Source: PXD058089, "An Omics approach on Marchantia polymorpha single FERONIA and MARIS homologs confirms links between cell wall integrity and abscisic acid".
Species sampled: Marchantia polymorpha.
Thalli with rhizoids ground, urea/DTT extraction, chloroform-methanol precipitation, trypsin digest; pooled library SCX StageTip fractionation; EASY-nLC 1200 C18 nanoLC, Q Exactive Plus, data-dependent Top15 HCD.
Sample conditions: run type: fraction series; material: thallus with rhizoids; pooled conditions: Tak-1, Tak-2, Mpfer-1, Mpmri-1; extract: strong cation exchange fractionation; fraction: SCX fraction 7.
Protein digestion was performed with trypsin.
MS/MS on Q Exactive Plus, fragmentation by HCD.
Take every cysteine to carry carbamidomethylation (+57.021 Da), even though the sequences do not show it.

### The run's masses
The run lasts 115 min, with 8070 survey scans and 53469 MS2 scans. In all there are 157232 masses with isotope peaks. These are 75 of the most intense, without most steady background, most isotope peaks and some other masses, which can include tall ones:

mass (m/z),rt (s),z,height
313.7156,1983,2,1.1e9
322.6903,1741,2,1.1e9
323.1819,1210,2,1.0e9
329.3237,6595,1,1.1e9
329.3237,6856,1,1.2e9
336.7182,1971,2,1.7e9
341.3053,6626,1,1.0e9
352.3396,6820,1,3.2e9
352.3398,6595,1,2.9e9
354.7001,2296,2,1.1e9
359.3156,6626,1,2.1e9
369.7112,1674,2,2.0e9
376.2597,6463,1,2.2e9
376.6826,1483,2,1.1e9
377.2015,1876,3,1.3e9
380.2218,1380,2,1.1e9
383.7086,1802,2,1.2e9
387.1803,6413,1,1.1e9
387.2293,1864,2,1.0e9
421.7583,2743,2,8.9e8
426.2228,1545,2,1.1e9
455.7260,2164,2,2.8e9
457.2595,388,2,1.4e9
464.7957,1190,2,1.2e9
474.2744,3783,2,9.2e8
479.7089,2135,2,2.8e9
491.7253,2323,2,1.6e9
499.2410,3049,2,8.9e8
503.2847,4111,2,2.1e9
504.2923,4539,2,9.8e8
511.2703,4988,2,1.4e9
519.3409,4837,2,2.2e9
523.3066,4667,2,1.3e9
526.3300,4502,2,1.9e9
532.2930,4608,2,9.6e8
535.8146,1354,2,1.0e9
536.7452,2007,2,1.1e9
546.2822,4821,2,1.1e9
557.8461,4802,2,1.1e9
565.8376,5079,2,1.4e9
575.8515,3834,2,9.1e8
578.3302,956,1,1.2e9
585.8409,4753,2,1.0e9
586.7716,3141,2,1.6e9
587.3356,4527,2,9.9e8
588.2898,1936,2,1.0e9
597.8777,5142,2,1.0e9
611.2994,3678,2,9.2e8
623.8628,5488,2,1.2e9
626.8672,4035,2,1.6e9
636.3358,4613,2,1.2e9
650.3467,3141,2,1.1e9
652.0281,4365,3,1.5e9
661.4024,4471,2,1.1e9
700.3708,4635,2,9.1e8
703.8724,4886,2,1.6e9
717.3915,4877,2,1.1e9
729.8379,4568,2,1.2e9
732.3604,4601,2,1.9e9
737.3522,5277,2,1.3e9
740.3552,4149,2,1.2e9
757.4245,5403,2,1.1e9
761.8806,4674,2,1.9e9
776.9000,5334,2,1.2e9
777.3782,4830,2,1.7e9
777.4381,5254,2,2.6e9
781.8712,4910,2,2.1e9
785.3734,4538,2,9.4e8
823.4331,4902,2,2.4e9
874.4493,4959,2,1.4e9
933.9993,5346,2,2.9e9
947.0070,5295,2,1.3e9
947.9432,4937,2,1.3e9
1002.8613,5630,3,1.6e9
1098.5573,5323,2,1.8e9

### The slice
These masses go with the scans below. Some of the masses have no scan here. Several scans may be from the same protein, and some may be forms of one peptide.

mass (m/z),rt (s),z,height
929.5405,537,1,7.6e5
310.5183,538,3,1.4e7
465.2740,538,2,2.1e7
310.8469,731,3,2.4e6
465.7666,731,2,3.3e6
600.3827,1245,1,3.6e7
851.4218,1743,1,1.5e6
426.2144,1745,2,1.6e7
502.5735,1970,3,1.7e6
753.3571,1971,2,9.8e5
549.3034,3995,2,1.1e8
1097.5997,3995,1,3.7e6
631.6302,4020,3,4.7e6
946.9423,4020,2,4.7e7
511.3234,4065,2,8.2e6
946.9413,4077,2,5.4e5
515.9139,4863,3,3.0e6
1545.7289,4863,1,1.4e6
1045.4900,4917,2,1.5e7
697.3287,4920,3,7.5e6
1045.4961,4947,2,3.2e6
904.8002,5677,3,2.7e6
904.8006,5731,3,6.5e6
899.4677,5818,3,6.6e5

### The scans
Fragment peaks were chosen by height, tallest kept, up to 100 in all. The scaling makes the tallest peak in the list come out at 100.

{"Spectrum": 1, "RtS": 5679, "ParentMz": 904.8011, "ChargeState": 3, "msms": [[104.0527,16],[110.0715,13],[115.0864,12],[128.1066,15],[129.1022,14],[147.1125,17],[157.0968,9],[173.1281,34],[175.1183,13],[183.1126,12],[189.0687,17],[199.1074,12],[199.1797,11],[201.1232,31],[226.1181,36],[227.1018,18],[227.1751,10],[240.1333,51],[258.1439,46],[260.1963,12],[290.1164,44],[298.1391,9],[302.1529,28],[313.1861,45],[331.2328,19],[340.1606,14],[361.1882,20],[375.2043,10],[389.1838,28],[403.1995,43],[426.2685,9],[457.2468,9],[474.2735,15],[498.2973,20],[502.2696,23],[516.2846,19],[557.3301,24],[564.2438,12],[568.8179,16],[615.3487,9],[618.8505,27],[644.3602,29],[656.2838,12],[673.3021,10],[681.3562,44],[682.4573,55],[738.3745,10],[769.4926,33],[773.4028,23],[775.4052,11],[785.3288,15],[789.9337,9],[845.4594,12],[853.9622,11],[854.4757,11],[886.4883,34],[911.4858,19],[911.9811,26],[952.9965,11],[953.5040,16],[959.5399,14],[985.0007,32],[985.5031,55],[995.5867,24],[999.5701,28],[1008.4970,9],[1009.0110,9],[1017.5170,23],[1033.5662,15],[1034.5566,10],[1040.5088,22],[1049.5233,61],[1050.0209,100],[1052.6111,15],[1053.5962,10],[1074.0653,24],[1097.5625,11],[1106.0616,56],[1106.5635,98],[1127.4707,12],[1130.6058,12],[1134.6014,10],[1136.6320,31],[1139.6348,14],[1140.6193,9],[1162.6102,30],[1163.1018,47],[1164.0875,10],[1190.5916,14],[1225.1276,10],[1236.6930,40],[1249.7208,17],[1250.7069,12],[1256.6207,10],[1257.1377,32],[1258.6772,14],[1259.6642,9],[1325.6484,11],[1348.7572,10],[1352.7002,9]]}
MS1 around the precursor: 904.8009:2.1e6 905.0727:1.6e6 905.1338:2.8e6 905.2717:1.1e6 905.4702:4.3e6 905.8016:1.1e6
Putative peptide: VTGMLLEM[Oxidation]DQTEVLHLIESPEALK (0.99)
Peak labels: 104.0527 [Imm-M] | 110.0715 [Imm-H] | 129.1022 [y1-H2O] | 147.1125 [y1] | 173.1281 [a2] | 183.1126 [b2-H2O] | 201.1232 [b2] | 240.1333 [b3-H2O] | 258.1439 [b3] | 260.1963 [y2] | 290.1164 [int TGM] | 298.1391 [int PEA] | 302.1529 [int GML] | 331.2328 [y3] | 361.1882 [a4] | 389.1838 [b4] | 403.1995 [int TGML] | 474.2735 [a5] | 502.2696 [b5] | 557.3301 [y5] | 568.8179 [y10++] | 615.3487 [b6] | 644.3602 [y6] | 773.4028 [y7] | 789.9337 [y14++] | 845.4594 [y15-NH3++] | 853.9622 [y15++] | 886.4883 [y8] | 911.4858 [y16++] | 911.9811 [y16++ iso1] | 952.9965 [y17-CH4SO++] | 953.5040 [y17-CH4SO++ iso1] | 985.0007 [y17++] | 985.5031 [y17++ iso1] | 999.5701 [y9] | 1017.5170 [y18-CH4SO++] | 1040.5088 [y18-H2O++] | 1049.5233 [y18++] | 1050.0209 [y18++ iso1] | 1074.0653 [y19-CH4SO++] | 1097.5625 [y19-NH3++] | 1106.0616 [y19++] | 1106.5635 [y19++ iso1] | 1130.6058 [y20-CH4SO++] | 1136.6320 [y10] | 1162.6102 [y20++] | 1163.1018 [y20++ iso1] | 1249.7208 [y11] | 1256.6207 [y22++]

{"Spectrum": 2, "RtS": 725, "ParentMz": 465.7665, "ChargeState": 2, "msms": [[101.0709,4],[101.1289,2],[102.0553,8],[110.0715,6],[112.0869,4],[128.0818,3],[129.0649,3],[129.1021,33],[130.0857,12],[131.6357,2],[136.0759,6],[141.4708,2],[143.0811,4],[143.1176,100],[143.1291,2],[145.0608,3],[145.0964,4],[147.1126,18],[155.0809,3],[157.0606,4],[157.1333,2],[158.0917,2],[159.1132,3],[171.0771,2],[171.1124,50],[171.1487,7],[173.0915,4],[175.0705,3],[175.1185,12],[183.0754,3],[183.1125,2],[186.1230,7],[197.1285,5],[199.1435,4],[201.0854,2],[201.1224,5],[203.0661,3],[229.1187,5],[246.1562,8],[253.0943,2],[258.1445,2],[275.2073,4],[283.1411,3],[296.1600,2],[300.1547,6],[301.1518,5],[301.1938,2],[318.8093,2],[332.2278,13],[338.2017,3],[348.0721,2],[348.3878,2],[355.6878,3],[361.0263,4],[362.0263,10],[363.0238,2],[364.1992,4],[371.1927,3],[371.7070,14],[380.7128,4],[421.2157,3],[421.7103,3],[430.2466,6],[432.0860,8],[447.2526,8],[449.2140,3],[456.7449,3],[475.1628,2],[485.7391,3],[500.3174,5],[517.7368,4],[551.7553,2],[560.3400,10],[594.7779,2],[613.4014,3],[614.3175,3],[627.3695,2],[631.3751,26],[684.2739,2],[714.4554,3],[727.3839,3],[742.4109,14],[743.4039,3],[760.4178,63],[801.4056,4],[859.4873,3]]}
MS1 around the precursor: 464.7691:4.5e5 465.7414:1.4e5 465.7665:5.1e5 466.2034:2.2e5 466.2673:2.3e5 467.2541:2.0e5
Putative peptide: AVEALN[Deamidated]GKK (0.99)
Peak labels: 102.0553 [Imm-E] | 129.1021 [y1-H2O] | 130.0857 [y1-NH3] | 143.1176 [a2] | 147.1126 [y1] | 171.1124 [b2] | 173.0915 [int EA-CO] | 183.0754 [int EA-H2O] | 186.1230 [int GK] | 201.0854 [int EA] | 201.1224 [int VE-CO] | 229.1187 [int VE] | 275.2073 [y2] | 300.1547 [b3] | 301.1518 [int N[Deamidated]GK] | 332.2278 [y3] | 371.1927 [b4] | 371.7070 [y7-H2O++] | 380.7128 [y7++] | 430.2466 [y8++] | 447.2526 [y4] | 560.3400 [y5] | 631.3751 [y6] | 742.4109 [y7-H2O] | 760.4178 [y7] | 859.4873 [y8]

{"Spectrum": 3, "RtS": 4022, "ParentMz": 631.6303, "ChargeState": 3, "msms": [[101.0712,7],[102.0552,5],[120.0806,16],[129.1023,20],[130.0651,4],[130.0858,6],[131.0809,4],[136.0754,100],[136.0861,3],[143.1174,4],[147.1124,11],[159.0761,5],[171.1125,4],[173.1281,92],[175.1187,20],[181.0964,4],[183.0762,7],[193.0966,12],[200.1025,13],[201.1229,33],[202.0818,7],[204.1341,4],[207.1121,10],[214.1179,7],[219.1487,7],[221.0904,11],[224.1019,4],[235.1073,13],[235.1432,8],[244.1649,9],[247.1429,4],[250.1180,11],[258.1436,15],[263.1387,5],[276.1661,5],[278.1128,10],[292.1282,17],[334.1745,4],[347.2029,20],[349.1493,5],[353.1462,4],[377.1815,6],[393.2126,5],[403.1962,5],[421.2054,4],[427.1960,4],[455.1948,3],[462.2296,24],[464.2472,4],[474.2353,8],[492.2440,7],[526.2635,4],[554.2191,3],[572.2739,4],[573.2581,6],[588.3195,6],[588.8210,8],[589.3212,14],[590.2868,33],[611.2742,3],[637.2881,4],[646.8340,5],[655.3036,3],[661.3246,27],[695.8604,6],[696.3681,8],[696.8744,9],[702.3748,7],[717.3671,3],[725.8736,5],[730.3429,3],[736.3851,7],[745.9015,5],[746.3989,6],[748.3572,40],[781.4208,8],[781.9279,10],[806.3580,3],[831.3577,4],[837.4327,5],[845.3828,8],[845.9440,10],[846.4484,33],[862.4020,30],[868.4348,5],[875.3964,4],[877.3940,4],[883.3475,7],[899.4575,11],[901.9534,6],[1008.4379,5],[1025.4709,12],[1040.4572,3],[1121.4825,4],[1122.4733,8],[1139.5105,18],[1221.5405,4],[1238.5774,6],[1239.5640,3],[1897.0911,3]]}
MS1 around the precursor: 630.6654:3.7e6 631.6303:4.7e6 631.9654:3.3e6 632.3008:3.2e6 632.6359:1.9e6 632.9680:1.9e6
Putative peptide: SLGYAYVNYNSAQDATR (0.99)
Peak labels: 101.0712 [Imm-Q] | 131.0809 [int SA-CO] | 136.0754 [Imm-Y] | 143.1174 [int LG-CO] | 159.0761 [int SA] | 171.1125 [int LG] | 173.1281 [a2] | 175.1187 [y1] | 193.0966 [int GY-CO] | 200.1025 [int AQ] | 201.1229 [b2] | 202.0818 [int NS] | 207.1121 [int YA-CO] | 214.1179 [int VN] | 221.0904 [int GY] | 235.1073 [int YA] | 235.1432 [int YV-CO] | 250.1180 [int NY-CO] | 258.1436 [b3] | 263.1387 [int YV] | 276.1661 [y2] | 278.1128 [int NY] | 292.1282 [int GYA] | 334.1745 [int LGY] | 347.2029 [y3] | 377.1815 [int YVN] | 393.2126 [a4] | 403.1962 [b4-H2O] | 421.2054 [b4] | 455.1948 [int GYAY] | 462.2296 [y4] | 464.2472 [a5] | 474.2353 [b5-H2O] | 492.2440 [b5] | 572.2739 [y5-H2O] | 573.2581 [y5-NH3] | 590.2868 [y5] | 611.2742 [y11-NH3++] | 637.2881 [b6-H2O] | 655.3036 [b6] | 661.3246 [y6] | 730.3429 [y7-H2O] | 748.3572 [y7] | 845.3828 [y8-NH3] | 862.4020 [y8] | 1008.4379 [y9-NH3] | 1025.4709 [y9] | 1121.4825 [y10-H2O] | 1122.4733 [y10-NH3] | 1139.5105 [y10] | 1221.5405 [y11-NH3] | 1238.5774 [y11]

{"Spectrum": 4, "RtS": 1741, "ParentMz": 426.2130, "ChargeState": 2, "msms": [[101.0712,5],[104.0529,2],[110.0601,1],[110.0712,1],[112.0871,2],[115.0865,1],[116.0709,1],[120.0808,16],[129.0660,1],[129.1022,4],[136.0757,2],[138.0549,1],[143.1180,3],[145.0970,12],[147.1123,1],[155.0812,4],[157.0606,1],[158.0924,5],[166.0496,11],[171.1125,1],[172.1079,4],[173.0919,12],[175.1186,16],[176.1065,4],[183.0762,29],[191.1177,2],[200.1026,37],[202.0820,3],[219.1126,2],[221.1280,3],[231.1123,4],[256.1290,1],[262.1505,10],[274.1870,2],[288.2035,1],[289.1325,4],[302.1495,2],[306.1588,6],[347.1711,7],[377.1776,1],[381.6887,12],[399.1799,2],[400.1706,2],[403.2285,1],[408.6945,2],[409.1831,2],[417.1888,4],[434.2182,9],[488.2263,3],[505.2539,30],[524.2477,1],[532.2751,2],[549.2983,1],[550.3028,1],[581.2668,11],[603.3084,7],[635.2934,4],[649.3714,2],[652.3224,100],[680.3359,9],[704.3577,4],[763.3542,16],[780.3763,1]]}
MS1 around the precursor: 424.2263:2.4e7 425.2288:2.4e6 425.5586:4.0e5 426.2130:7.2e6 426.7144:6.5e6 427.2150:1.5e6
Putative peptide: AQFAQMR (0.99)
Peak labels: 101.0712 [Imm-Q] | 104.0529 [Imm-M] | 112.0871 [Imm-R-NH3] | 120.0808 [Imm-F] | 158.0924 [y1-NH3] | 172.1079 [a2] | 175.1186 [y1] | 183.0762 [b2-NH3] | 191.1177 [int FA-CO] | 200.1026 [b2] | 219.1126 [int FA] | 289.1325 [y2-NH3] | 306.1588 [y2] | 347.1711 [b3] | 417.1888 [y3-NH3] | 434.2182 [y3] | 488.2263 [y4-NH3] | 505.2539 [y4] | 635.2934 [y5-NH3] | 652.3224 [y5] | 763.3542 [y6-NH3] | 780.3763 [y6]

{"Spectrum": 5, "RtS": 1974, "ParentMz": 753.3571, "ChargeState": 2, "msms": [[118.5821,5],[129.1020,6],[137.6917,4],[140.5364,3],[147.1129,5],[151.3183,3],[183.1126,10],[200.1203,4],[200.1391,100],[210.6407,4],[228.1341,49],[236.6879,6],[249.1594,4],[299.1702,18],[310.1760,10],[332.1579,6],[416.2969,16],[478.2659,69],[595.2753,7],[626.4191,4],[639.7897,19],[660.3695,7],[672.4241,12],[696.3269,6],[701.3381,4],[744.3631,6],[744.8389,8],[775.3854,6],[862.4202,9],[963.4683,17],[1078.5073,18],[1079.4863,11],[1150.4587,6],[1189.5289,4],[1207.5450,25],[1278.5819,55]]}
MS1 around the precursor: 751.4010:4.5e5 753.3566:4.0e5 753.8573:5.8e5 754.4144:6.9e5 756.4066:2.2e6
Putative peptide: NIAEDTSDEDLRK (0.99)
Peak labels: 129.1020 [y1-H2O] | 147.1129 [y1] | 200.1391 [a2] | 228.1341 [b2] | 299.1702 [b3] | 416.2969 [y3] | 595.2753 [y10-H2O++] | 639.7897 [y11++] | 660.3695 [y5] | 696.3269 [y12++] | 744.3631 [precursor-H2O++] | 744.8389 [precursor-NH3++] | 775.3854 [y6] | 862.4202 [y7] | 963.4683 [y8] | 1078.5073 [y9] | 1189.5289 [y10-H2O] | 1207.5450 [y10] | 1278.5819 [y11]

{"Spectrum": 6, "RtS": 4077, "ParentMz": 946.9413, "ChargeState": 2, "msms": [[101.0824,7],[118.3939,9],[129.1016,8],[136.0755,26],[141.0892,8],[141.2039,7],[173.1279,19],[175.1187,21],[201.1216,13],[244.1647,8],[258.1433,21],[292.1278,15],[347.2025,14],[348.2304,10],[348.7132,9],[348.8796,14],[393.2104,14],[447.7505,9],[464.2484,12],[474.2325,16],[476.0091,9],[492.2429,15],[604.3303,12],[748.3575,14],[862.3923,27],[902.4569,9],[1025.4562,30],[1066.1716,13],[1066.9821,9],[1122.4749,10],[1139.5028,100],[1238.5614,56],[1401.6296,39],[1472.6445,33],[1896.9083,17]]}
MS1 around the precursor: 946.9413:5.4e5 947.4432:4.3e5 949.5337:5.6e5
The same neutral mass as scan 3, at another charge. Shared peaks include that scan's b5, y1, y3, y7, y8, y9, y10 and y11.
Putative peptide: SLGYAYVNYNSAQDATR (0.99)
Peak labels: 136.0755 [Imm-Y] | 173.1279 [a2] | 175.1187 [y1] | 201.1216 [b2] | 258.1433 [b3] | 292.1278 [int GYA] | 347.2025 [y3] | 464.2484 [a5] | 474.2325 [b5-H2O] | 492.2429 [b5] | 748.3575 [y7] | 862.3923 [y8] | 1025.4562 [y9] | 1122.4749 [y10-NH3] | 1139.5028 [y10] | 1238.5614 [y11] | 1401.6296 [y12]

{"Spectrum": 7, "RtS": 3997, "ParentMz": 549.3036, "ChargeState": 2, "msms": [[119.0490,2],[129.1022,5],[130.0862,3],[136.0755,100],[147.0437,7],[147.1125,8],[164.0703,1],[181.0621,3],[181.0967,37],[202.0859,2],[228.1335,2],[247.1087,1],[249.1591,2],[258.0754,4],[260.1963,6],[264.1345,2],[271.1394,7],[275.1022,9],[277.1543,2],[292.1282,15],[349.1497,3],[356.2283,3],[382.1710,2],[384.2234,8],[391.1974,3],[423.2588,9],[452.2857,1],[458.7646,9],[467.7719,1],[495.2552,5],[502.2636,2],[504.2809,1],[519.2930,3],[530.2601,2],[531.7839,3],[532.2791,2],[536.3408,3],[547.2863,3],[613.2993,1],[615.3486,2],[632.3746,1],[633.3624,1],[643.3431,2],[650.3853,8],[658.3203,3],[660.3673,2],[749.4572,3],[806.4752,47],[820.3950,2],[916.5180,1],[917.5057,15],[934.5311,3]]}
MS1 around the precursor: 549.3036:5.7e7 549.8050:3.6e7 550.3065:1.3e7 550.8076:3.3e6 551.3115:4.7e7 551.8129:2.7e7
Putative peptide: YQGVNLYLK (0.99)
Peak labels: 129.1022 [y1-H2O] | 130.0862 [y1-NH3] | 136.0755 [Imm-Y] | 147.1125 [y1] | 228.1335 [int NL] | 249.1591 [int LY-CO] | 260.1963 [y2] | 264.1345 [a2] | 271.1394 [int GVN] | 275.1022 [b2-NH3] | 277.1543 [int LY] | 292.1282 [b2] | 349.1497 [b3] | 384.2234 [int GVNL] | 391.1974 [int NLY] | 423.2588 [y3] | 467.7719 [y8++] | 504.2809 [int NLYL] | 536.3408 [y4] | 633.3624 [y5-NH3] | 650.3853 [y5] | 658.3203 [b6-NH3] | 749.4572 [y6] | 806.4752 [y7] | 820.3950 [b7-H2O] | 917.5057 [y8-NH3] | 934.5311 [y8]

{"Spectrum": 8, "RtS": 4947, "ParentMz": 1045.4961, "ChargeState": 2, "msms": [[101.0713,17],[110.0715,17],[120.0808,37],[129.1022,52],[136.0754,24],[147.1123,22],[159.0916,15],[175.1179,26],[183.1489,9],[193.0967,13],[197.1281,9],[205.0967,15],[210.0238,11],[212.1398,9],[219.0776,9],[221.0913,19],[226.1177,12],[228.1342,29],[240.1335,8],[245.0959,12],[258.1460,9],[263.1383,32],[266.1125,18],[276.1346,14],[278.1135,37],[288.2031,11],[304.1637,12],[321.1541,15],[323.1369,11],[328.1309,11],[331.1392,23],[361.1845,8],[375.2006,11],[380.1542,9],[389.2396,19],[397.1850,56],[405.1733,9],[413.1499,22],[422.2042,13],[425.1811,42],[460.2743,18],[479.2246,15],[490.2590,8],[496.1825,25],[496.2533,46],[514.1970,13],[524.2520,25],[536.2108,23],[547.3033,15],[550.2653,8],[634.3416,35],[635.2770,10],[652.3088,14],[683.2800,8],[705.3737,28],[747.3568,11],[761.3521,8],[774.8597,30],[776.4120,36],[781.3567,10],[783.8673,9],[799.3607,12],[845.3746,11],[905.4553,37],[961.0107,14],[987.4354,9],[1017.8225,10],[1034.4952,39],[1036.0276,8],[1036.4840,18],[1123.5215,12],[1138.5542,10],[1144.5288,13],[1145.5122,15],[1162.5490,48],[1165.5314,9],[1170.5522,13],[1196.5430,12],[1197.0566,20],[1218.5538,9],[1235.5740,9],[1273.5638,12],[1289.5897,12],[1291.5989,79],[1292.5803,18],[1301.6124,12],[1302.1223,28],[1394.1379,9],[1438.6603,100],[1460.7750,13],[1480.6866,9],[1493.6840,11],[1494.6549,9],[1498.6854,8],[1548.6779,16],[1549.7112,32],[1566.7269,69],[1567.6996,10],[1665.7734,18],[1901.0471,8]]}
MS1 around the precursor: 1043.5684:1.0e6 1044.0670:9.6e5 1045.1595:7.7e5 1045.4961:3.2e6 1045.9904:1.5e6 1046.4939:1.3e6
Putative peptide: GYGFVQFEQEEAASSAIEK (0.90)
Peak labels: 101.0713 [Imm-Q] | 120.0808 [Imm-F] | 129.1022 [y1-H2O] | 136.0754 [Imm-Y] | 147.1123 [y1] | 193.0967 [a2] | 205.0967 [int GF] | 221.0913 [b2] | 228.1342 [int VQ] | 258.1460 [y2-H2O] | 276.1346 [int QF] | 278.1135 [b3] | 304.1637 [int GFV] | 375.2006 [int FVQ] | 389.2396 [y3] | 397.1850 [a4] | 405.1733 [int QFE] | 425.1811 [b4] | 460.2743 [y4] | 496.2533 [a5] | 524.2520 [b5] | 547.3033 [y5] | 634.3416 [y6] | 635.2770 [b6-NH3] | 652.3088 [b6] | 705.3737 [y7] | 774.8597 [y14-H2O++] | 776.4120 [y8] | 781.3567 [b7-H2O] | 783.8673 [y14++] | 905.4553 [y9] | 1034.4952 [y10] | 1036.4840 [precursor-H2O++] | 1144.5288 [y11-H2O] | 1145.5122 [y11-NH3] | 1162.5490 [y11] | 1291.5989 [y12] | 1438.6603 [y13] | 1549.7112 [y14-NH3] | 1566.7269 [y14] | 1665.7734 [y15]

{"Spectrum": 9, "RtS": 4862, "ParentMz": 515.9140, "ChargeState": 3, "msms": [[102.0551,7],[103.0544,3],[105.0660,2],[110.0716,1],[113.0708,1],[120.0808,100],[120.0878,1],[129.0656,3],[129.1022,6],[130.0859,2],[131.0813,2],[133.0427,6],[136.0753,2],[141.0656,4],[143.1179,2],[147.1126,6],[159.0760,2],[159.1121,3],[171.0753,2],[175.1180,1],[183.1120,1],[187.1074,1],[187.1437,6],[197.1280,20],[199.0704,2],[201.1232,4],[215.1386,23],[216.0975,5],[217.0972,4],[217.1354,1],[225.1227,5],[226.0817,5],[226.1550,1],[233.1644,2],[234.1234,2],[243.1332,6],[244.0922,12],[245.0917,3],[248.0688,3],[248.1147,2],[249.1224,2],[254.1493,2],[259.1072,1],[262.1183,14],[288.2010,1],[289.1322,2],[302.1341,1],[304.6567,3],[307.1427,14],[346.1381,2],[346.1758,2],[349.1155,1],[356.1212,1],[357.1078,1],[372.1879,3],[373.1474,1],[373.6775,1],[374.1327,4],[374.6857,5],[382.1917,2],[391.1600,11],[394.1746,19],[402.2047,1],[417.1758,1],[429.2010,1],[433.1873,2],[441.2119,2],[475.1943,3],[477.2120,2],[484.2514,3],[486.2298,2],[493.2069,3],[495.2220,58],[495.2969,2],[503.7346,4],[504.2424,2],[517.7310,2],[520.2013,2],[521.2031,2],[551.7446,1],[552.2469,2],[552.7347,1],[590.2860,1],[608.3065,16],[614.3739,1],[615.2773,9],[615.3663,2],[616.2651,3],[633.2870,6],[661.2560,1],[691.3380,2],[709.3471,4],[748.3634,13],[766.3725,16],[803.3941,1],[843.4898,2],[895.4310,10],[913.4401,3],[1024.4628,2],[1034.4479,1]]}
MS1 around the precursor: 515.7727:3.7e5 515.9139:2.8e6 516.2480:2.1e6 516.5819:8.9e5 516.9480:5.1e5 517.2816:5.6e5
Putative peptide: ELFNEFGTITSCK (0.99)
Peak labels: 102.0551 [a1] | 120.0808 [Imm-F] | 129.1022 [y1-H2O] | 130.0859 [y1-NH3] | 131.0813 [int GT-CO] | 133.0427 [Imm-C(cam)] | 141.0656 [int GT-H2O] | 147.1126 [y1] | 159.0760 [int GT] | 215.1386 [a2] | 216.0975 [int NE-CO] | 225.1227 [b2-H2O] | 226.0817 [int NE-H2O] | 234.1234 [int FN-CO] | 243.1332 [b2] | 244.0922 [int NE] | 248.0688 [int SC] | 248.1147 [y4++] | 262.1183 [int FN] | 289.1322 [y2-H2O] | 304.6567 [y5++] | 307.1427 [y2] | 346.1758 [y6-H2O++] | 349.1155 [int TSC] | 372.1879 [b3-H2O] | 373.1474 [int FNE-H2O] | 374.6857 [y7-H2O++] | 391.1600 [int FNE] | 394.1746 [y3] | 477.2120 [y4-H2O] | 486.2298 [b4-H2O] | 495.2220 [y4] | 504.2424 [b4] | 608.3065 [y5] | 615.2773 [b5-H2O] | 616.2651 [b5-NH3] | 633.2870 [b5] | 691.3380 [y6-H2O] | 709.3471 [y6] | 748.3634 [y7-H2O] | 766.3725 [y7] | 895.4310 [y8-H2O] | 913.4401 [y8]

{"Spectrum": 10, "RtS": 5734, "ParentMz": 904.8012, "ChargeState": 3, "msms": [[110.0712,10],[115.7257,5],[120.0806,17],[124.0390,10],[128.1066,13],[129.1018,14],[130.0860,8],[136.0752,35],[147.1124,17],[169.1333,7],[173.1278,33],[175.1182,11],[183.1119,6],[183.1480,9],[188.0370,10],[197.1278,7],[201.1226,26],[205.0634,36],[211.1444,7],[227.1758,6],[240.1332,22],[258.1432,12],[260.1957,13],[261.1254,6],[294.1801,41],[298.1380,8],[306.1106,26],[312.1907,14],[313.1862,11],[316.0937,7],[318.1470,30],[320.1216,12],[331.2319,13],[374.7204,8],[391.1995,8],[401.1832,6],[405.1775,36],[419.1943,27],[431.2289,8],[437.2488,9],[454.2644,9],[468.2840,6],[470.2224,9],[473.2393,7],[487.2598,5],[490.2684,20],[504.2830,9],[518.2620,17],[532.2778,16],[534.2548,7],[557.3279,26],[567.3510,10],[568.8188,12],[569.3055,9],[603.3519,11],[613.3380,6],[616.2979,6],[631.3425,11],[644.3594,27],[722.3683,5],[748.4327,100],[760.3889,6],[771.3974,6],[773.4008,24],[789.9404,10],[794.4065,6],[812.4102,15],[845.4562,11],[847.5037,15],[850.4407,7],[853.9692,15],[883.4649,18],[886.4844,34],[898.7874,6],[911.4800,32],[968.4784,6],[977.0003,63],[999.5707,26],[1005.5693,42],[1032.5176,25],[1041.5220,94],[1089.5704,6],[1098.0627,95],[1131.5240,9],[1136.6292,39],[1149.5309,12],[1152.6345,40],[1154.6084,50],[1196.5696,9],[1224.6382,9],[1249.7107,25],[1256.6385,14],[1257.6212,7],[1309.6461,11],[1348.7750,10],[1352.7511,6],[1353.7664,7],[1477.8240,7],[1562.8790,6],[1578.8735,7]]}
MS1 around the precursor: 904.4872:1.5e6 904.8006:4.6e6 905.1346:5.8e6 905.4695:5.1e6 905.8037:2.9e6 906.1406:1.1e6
The same precursor as scan 1. A modification may sit on another residue here, which would move the fragments between the two sites. Shared peaks include scan 1's y9, y10, y10++, y11, y14++, y15++, y16++ and y22++.
Putative peptide: VTGM[Oxidation]LLEMDQTEVLHLIESPEALK (0.99)
Peak labels: 110.0712 [Imm-H] | 129.1018 [y1-H2O] | 130.0860 [y1-NH3] | 147.1124 [y1] | 173.1278 [a2] | 183.1119 [b2-H2O] | 201.1226 [b2] | 205.0634 [int GM[Oxidation]] | 227.1758 [int LL] | 240.1332 [b3-H2O] | 258.1432 [b3] | 260.1957 [y2] | 261.1254 [int M[Oxidation]L] | 298.1380 [int PEA] | 306.1106 [int TGM[Oxidation]] | 318.1470 [int GM[Oxidation]L] | 331.2319 [y3] | 405.1775 [b4] | 419.1943 [int TGM[Oxidation]L] | 431.2289 [int GM[Oxidation]LL] | 454.2644 [b5-CH4SO] | 487.2598 [int LLEM] | 490.2684 [a5] | 518.2620 [b5] | 557.3279 [y5] | 567.3510 [b6-CH4SO] | 568.8188 [y10++] | 603.3519 [a6] | 613.3380 [b6-H2O] | 631.3425 [b6] | 644.3594 [y6] | 760.3889 [b7] | 773.4008 [y7] | 789.9404 [y14++] | 845.4562 [y15-NH3++] | 853.9692 [y15++] | 883.4649 [precursor-CH4SO+++] | 886.4844 [y8] | 898.7874 [precursor-H2O+++] | 911.4800 [y16++] | 968.4784 [y17-NH3++] | 977.0003 [y17++] | 999.5707 [y9] | 1032.5176 [y18-H2O++] | 1041.5220 [y18++] | 1098.0627 [y19++] | 1136.6292 [y10] | 1154.6084 [y20++] | 1224.6382 [y22-CH4SO++] | 1249.7107 [y11] | 1256.6385 [y22++] | 1348.7750 [y12] | 1477.8240 [y13] | 1578.8735 [y14]

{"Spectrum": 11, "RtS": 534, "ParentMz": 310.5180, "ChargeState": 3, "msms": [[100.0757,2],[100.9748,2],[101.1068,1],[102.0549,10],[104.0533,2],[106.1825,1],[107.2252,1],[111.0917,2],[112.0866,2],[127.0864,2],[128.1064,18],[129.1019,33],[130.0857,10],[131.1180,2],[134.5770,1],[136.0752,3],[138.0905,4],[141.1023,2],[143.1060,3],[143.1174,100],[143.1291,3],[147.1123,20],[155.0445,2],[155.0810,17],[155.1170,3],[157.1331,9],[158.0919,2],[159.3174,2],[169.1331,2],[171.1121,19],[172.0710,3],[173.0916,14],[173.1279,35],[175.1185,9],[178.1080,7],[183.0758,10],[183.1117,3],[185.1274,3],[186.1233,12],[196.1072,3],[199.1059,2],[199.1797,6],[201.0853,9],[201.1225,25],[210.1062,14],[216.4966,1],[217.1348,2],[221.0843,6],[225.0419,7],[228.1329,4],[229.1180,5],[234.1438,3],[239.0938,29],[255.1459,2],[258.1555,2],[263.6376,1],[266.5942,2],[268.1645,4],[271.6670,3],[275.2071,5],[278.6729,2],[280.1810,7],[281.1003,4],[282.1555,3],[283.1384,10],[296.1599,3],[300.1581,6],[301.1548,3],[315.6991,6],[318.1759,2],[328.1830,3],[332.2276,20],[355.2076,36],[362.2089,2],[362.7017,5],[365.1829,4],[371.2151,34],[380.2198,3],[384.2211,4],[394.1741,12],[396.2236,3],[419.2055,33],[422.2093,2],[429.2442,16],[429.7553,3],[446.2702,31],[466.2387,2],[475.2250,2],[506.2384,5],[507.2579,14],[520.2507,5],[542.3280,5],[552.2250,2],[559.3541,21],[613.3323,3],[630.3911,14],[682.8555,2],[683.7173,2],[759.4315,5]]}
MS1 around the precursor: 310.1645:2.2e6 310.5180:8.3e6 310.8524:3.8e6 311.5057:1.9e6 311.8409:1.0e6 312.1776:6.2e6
Relative to scan 2, the neutral mass is about 0.99 Da lighter. Recurring here: scan 2's b2, b3, y1, y2 and y3. Moved by the same mass, divided by the ion's charge: scan 2's y4 to 446.2702, y5 to 559.3541, y6 to 630.3911, y7 to 759.4315, y7++ to 380.2198.
Putative peptide: AVEALNGKK (0.99)
Peak labels: 101.1068 [Imm-K] | 102.0549 [Imm-E] | 129.1019 [y1-H2O] | 130.0857 [y1-NH3] | 143.1174 [a2] | 147.1123 [y1] | 171.1121 [b2] | 271.6670 [y5-NH3++] | 275.2071 [y2] | 280.1810 [y5++] | 300.1581 [b3] | 315.6991 [y6++] | 332.2276 [y3] | 371.2151 [y7-H2O++] | 380.2198 [y7++] | 429.2442 [y4-NH3] | 429.7553 [y8++] | 446.2702 [y4] | 542.3280 [y5-NH3] | 559.3541 [y5] | 630.3911 [y6] | 759.4315 [y7]

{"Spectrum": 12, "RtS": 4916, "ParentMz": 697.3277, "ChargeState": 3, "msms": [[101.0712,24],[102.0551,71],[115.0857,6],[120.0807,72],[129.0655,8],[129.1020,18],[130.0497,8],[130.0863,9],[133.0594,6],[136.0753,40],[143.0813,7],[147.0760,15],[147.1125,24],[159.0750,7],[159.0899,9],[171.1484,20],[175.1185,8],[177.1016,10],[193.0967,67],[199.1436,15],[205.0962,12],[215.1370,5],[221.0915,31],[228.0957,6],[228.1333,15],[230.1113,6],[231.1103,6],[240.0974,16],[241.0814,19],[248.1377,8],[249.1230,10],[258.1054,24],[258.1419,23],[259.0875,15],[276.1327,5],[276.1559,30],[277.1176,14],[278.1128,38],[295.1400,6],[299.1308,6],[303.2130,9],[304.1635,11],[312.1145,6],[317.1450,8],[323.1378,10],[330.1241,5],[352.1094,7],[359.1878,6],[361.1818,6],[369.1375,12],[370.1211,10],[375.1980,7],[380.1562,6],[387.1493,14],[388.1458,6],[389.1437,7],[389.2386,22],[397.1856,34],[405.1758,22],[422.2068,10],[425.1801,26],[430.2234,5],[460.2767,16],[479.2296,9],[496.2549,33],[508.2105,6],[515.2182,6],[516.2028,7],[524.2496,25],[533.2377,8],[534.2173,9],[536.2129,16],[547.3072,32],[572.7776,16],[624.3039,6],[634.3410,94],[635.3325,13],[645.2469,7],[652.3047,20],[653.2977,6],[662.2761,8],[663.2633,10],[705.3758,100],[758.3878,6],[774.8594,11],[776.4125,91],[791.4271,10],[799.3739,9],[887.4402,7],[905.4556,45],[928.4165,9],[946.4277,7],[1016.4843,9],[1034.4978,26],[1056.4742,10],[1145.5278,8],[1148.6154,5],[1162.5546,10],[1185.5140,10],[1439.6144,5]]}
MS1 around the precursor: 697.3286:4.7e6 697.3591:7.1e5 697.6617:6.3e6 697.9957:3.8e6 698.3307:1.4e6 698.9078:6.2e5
The same neutral mass as scan 8, at another charge. Shared peaks include that scan's y4, y5, y6, y7, y8, y9, y10 and y11.
Putative peptide: GYGFVQFEQEEAASSAIEK (0.99)
Peak labels: 101.0712 [Imm-Q] | 102.0551 [Imm-E] | 115.0857 [int AA-CO] | 120.0807 [Imm-F] | 129.1020 [y1-H2O] | 130.0863 [y1-NH3] | 136.0753 [Imm-Y] | 143.0813 [int AA] | 147.1125 [y1] | 159.0750 [int AS] | 177.1016 [int GF-CO] | 193.0967 [a2] | 205.0962 [int GF] | 221.0915 [b2] | 228.1333 [int VQ] | 230.1113 [int AAS] | 240.0974 [int EQ-H2O] | 248.1377 [int QF-CO] | 249.1230 [int FE-CO] | 258.1054 [int EQ] | 258.1419 [y2-H2O] | 276.1327 [int QF] | 276.1559 [y2] | 277.1176 [int FE] | 278.1128 [b3] | 304.1635 [int GFV] | 317.1450 [int AASS] | 369.1375 [int EQE-H2O] | 387.1493 [int EQE] | 389.2386 [y3] | 397.1856 [a4] | 405.1758 [int QFE] | 425.1801 [b4] | 460.2767 [y4] | 496.2549 [a5] | 524.2496 [b5] | 533.2377 [int QFEQ] | 534.2173 [int FEQE] | 547.3072 [y5] | 572.7776 [y11-H2O++] | 634.3410 [y6] | 652.3047 [b6] | 705.3758 [y7] | 774.8594 [y14-H2O++] | 776.4125 [y8] | 799.3739 [b7] | 887.4402 [y9-H2O] | 905.4556 [y9] | 928.4165 [b8] | 1016.4843 [y10-H2O] | 1034.4978 [y10] | 1056.4742 [b9] | 1145.5278 [y11-NH3] | 1162.5546 [y11] | 1185.5140 [b10] | 1439.6144 [b13-NH3]

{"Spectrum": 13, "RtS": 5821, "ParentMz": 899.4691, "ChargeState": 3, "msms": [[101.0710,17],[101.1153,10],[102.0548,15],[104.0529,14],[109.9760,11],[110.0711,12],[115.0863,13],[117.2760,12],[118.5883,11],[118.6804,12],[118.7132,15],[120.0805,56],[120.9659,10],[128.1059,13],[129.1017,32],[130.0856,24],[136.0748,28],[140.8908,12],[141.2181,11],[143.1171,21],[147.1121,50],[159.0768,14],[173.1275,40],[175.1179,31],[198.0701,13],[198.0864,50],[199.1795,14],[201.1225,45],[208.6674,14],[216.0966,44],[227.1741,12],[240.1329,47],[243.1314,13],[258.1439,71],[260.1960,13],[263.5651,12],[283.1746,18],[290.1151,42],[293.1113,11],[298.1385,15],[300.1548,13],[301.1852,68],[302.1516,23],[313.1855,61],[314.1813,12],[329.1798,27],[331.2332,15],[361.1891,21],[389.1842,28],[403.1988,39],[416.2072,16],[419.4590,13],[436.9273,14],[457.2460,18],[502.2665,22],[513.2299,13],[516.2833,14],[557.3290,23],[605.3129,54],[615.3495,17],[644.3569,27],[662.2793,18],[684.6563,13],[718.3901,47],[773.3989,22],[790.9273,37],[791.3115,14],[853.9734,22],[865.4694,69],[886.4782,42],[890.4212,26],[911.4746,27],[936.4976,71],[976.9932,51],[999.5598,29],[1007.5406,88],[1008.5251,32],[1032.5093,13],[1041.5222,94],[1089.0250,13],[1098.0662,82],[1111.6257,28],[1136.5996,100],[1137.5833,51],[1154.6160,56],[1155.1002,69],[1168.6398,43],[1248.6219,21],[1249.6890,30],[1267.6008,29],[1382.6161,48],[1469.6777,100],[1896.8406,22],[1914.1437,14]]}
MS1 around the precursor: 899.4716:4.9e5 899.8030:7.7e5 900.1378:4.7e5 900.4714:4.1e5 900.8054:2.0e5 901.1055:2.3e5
Relative to scan 1, this peptide measures about 16.00 Da lighter. Recurring here: that scan's y3, y5, y6, y7, y8, y9, y15++ and y16++. Moved by the same mass, divided by the ion's charge: scan 1's y17++ to 976.9932, y18++ to 1041.5222, y19++ to 1098.0662, y20++ to 1154.6160, y22++ to 1248.6219.
Putative peptide: VTGMLLEMDQTEVLHLIESPEALK (0.99)
Peak labels: 101.0710 [Imm-Q] | 102.0548 [Imm-E] | 104.0529 [Imm-M] | 110.0711 [Imm-H] | 129.1017 [y1-H2O] | 130.0856 [y1-NH3] | 147.1121 [y1] | 173.1275 [a2] | 201.1225 [b2] | 240.1329 [b3-H2O] | 258.1439 [b3] | 260.1960 [y2] | 290.1151 [int TGM] | 298.1385 [int PEA] | 302.1516 [int GML] | 331.2332 [y3] | 361.1891 [a4] | 389.1842 [b4] | 403.1988 [int TGML] | 502.2665 [b5] | 557.3290 [y5] | 615.3495 [b6] | 644.3569 [y6] | 773.3989 [y7] | 853.9734 [y15++] | 886.4782 [y8] | 911.4746 [y16++] | 976.9932 [y17++] | 999.5598 [y9] | 1032.5093 [y18-H2O++] | 1041.5222 [y18++] | 1098.0662 [y19++] | 1154.6160 [y20++] | 1248.6219 [y22++]

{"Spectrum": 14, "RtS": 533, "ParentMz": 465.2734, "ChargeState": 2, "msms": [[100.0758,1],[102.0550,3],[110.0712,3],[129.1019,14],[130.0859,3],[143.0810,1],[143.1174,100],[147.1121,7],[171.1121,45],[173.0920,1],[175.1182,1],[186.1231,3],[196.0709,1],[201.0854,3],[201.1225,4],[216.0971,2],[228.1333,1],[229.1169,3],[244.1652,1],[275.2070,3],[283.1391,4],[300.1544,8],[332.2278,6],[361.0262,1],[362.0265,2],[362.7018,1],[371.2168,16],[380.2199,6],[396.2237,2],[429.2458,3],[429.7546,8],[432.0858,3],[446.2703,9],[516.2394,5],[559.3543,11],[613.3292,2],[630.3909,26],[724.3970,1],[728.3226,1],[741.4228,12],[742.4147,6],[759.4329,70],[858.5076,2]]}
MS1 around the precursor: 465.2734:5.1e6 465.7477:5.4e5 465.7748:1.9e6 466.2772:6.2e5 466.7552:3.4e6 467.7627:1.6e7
Same neutral mass as scan 11, in a different charge state and at about the same time. The peaks in common include scan 11's y2, y3, y4, y5, y6, y7, y7++ and y8++.
Putative peptide: AVEALNGKK (0.99)
Peak labels: 102.0550 [Imm-E] | 129.1019 [y1-H2O] | 130.0859 [y1-NH3] | 143.1174 [a2] | 147.1121 [y1] | 171.1121 [b2] | 173.0920 [int EA-CO] | 186.1231 [int GK] | 201.0854 [int EA] | 201.1225 [int VE-CO] | 228.1333 [int LN] | 229.1169 [int VE] | 275.2070 [y2] | 300.1544 [b3] | 332.2278 [y3] | 371.2168 [y7-H2O++] | 380.2199 [y7++] | 429.2458 [y4-NH3] | 429.7546 [y8++] | 446.2703 [y4] | 559.3543 [y5] | 630.3909 [y6] | 741.4228 [y7-H2O] | 759.4329 [y7] | 858.5076 [y8]

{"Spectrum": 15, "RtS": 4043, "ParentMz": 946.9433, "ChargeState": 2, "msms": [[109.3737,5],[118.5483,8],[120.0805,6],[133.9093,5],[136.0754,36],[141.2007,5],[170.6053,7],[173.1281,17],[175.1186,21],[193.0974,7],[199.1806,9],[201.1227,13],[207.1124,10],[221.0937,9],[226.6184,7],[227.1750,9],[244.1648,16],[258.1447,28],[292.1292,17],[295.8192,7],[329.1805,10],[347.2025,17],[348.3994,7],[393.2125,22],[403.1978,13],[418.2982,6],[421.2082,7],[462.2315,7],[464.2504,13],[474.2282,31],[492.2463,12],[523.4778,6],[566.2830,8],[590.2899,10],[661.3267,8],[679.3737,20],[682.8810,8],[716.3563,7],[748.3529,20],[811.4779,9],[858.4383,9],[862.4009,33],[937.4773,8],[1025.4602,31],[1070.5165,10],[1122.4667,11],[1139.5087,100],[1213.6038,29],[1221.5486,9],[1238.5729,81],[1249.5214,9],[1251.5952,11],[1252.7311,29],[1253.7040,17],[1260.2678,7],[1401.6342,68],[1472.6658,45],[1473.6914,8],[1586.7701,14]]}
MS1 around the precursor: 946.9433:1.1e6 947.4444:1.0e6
Same neutral mass as scan 3, at another charge and at about the same time. Recurring here: that scan's y4, y5, y6, y7, y8, y9, y10 and y11.
Putative peptide: SLGYAYVNYNSAQDATR (0.99)
Peak labels: 136.0754 [Imm-Y] | 173.1281 [a2] | 175.1186 [y1] | 193.0974 [int GY-CO] | 201.1227 [b2] | 221.0937 [int GY] | 258.1447 [b3] | 292.1292 [int GYA] | 347.2025 [y3] | 393.2125 [a4] | 403.1978 [b4-H2O] | 421.2082 [b4] | 462.2315 [y4] | 464.2504 [a5] | 474.2282 [b5-H2O] | 492.2463 [b5] | 590.2899 [y5] | 661.3267 [y6] | 748.3529 [y7] | 862.4009 [y8] | 1025.4602 [y9] | 1122.4667 [y10-NH3] | 1139.5087 [y10] | 1221.5486 [y11-NH3] | 1238.5729 [y11] | 1401.6342 [y12] | 1472.6658 [y13]

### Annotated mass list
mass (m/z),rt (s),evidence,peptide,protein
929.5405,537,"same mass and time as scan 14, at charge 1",AVEALNGKK,Polyadenylate-binding protein (A0AAF6C198)
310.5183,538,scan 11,AVEALNGKK,Polyadenylate-binding protein (A0AAF6C198)
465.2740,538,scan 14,AVEALNGKK,Polyadenylate-binding protein (A0AAF6C198)
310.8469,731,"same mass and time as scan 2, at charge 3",AVEALN[Deamidated]GKK,Polyadenylate-binding protein (A0AAF6C198)
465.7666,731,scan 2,AVEALN[Deamidated]GKK,Polyadenylate-binding protein (A0AAF6C198)
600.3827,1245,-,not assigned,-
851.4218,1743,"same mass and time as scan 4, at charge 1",AQFAQMR,Polyadenylate-binding protein (A0AAF6C198)
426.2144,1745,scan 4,AQFAQMR,Polyadenylate-binding protein (A0AAF6C198)
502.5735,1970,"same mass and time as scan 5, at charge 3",NIAEDTSDEDLRK,Polyadenylate-binding protein (A0AAF6C198)
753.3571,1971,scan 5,NIAEDTSDEDLRK,Polyadenylate-binding protein (A0AAF6C198)
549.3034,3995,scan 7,YQGVNLYLK,Polyadenylate-binding protein (A0AAF6C198)
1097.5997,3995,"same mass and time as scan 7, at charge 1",YQGVNLYLK,Polyadenylate-binding protein (A0AAF6C198)
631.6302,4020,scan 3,SLGYAYVNYNSAQDATR,Polyadenylate-binding protein (A0AAF6C198)
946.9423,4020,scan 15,SLGYAYVNYNSAQDATR,Polyadenylate-binding protein (A0AAF6C198)
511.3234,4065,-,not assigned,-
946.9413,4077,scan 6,SLGYAYVNYNSAQDATR,Polyadenylate-binding protein (A0AAF6C198)
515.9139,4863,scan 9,ELFNEFGTITSCK,Polyadenylate-binding protein (A0AAF6C198)
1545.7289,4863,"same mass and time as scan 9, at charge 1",ELFNEFGTITSCK,Polyadenylate-binding protein (A0AAF6C198)
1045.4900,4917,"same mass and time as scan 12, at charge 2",GYGFVQFEQEEAASSAIEK,Polyadenylate-binding protein (A0AAF6C198)
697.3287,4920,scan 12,GYGFVQFEQEEAASSAIEK,Polyadenylate-binding protein (A0AAF6C198)
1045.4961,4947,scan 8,GYGFVQFEQEEAASSAIEK,Polyadenylate-binding protein (A0AAF6C198)
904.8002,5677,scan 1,VTGMLLEM[Oxidation]DQTEVLHLIESPEALK,Polyadenylate-binding protein (A0AAF6C198)
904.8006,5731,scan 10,VTGM[Oxidation]LLEMDQTEVLHLIESPEALK,Polyadenylate-binding protein (A0AAF6C198)
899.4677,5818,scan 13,VTGMLLEMDQTEVLHLIESPEALK,Polyadenylate-binding protein (A0AAF6C198)

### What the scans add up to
- Scans 1, 2, 3, 4, 5, 6, 7, 8, 9, 10, 11, 12, 13, 14 and 15: 8 peptides of Polyadenylate-binding protein (Mp_7g18970, A0AAF6C198). These scans cover residues 67-83, 156-174, 212-224, 262-270, 306-314, 327-339, 413-419 and 614-637 of its 671 residues.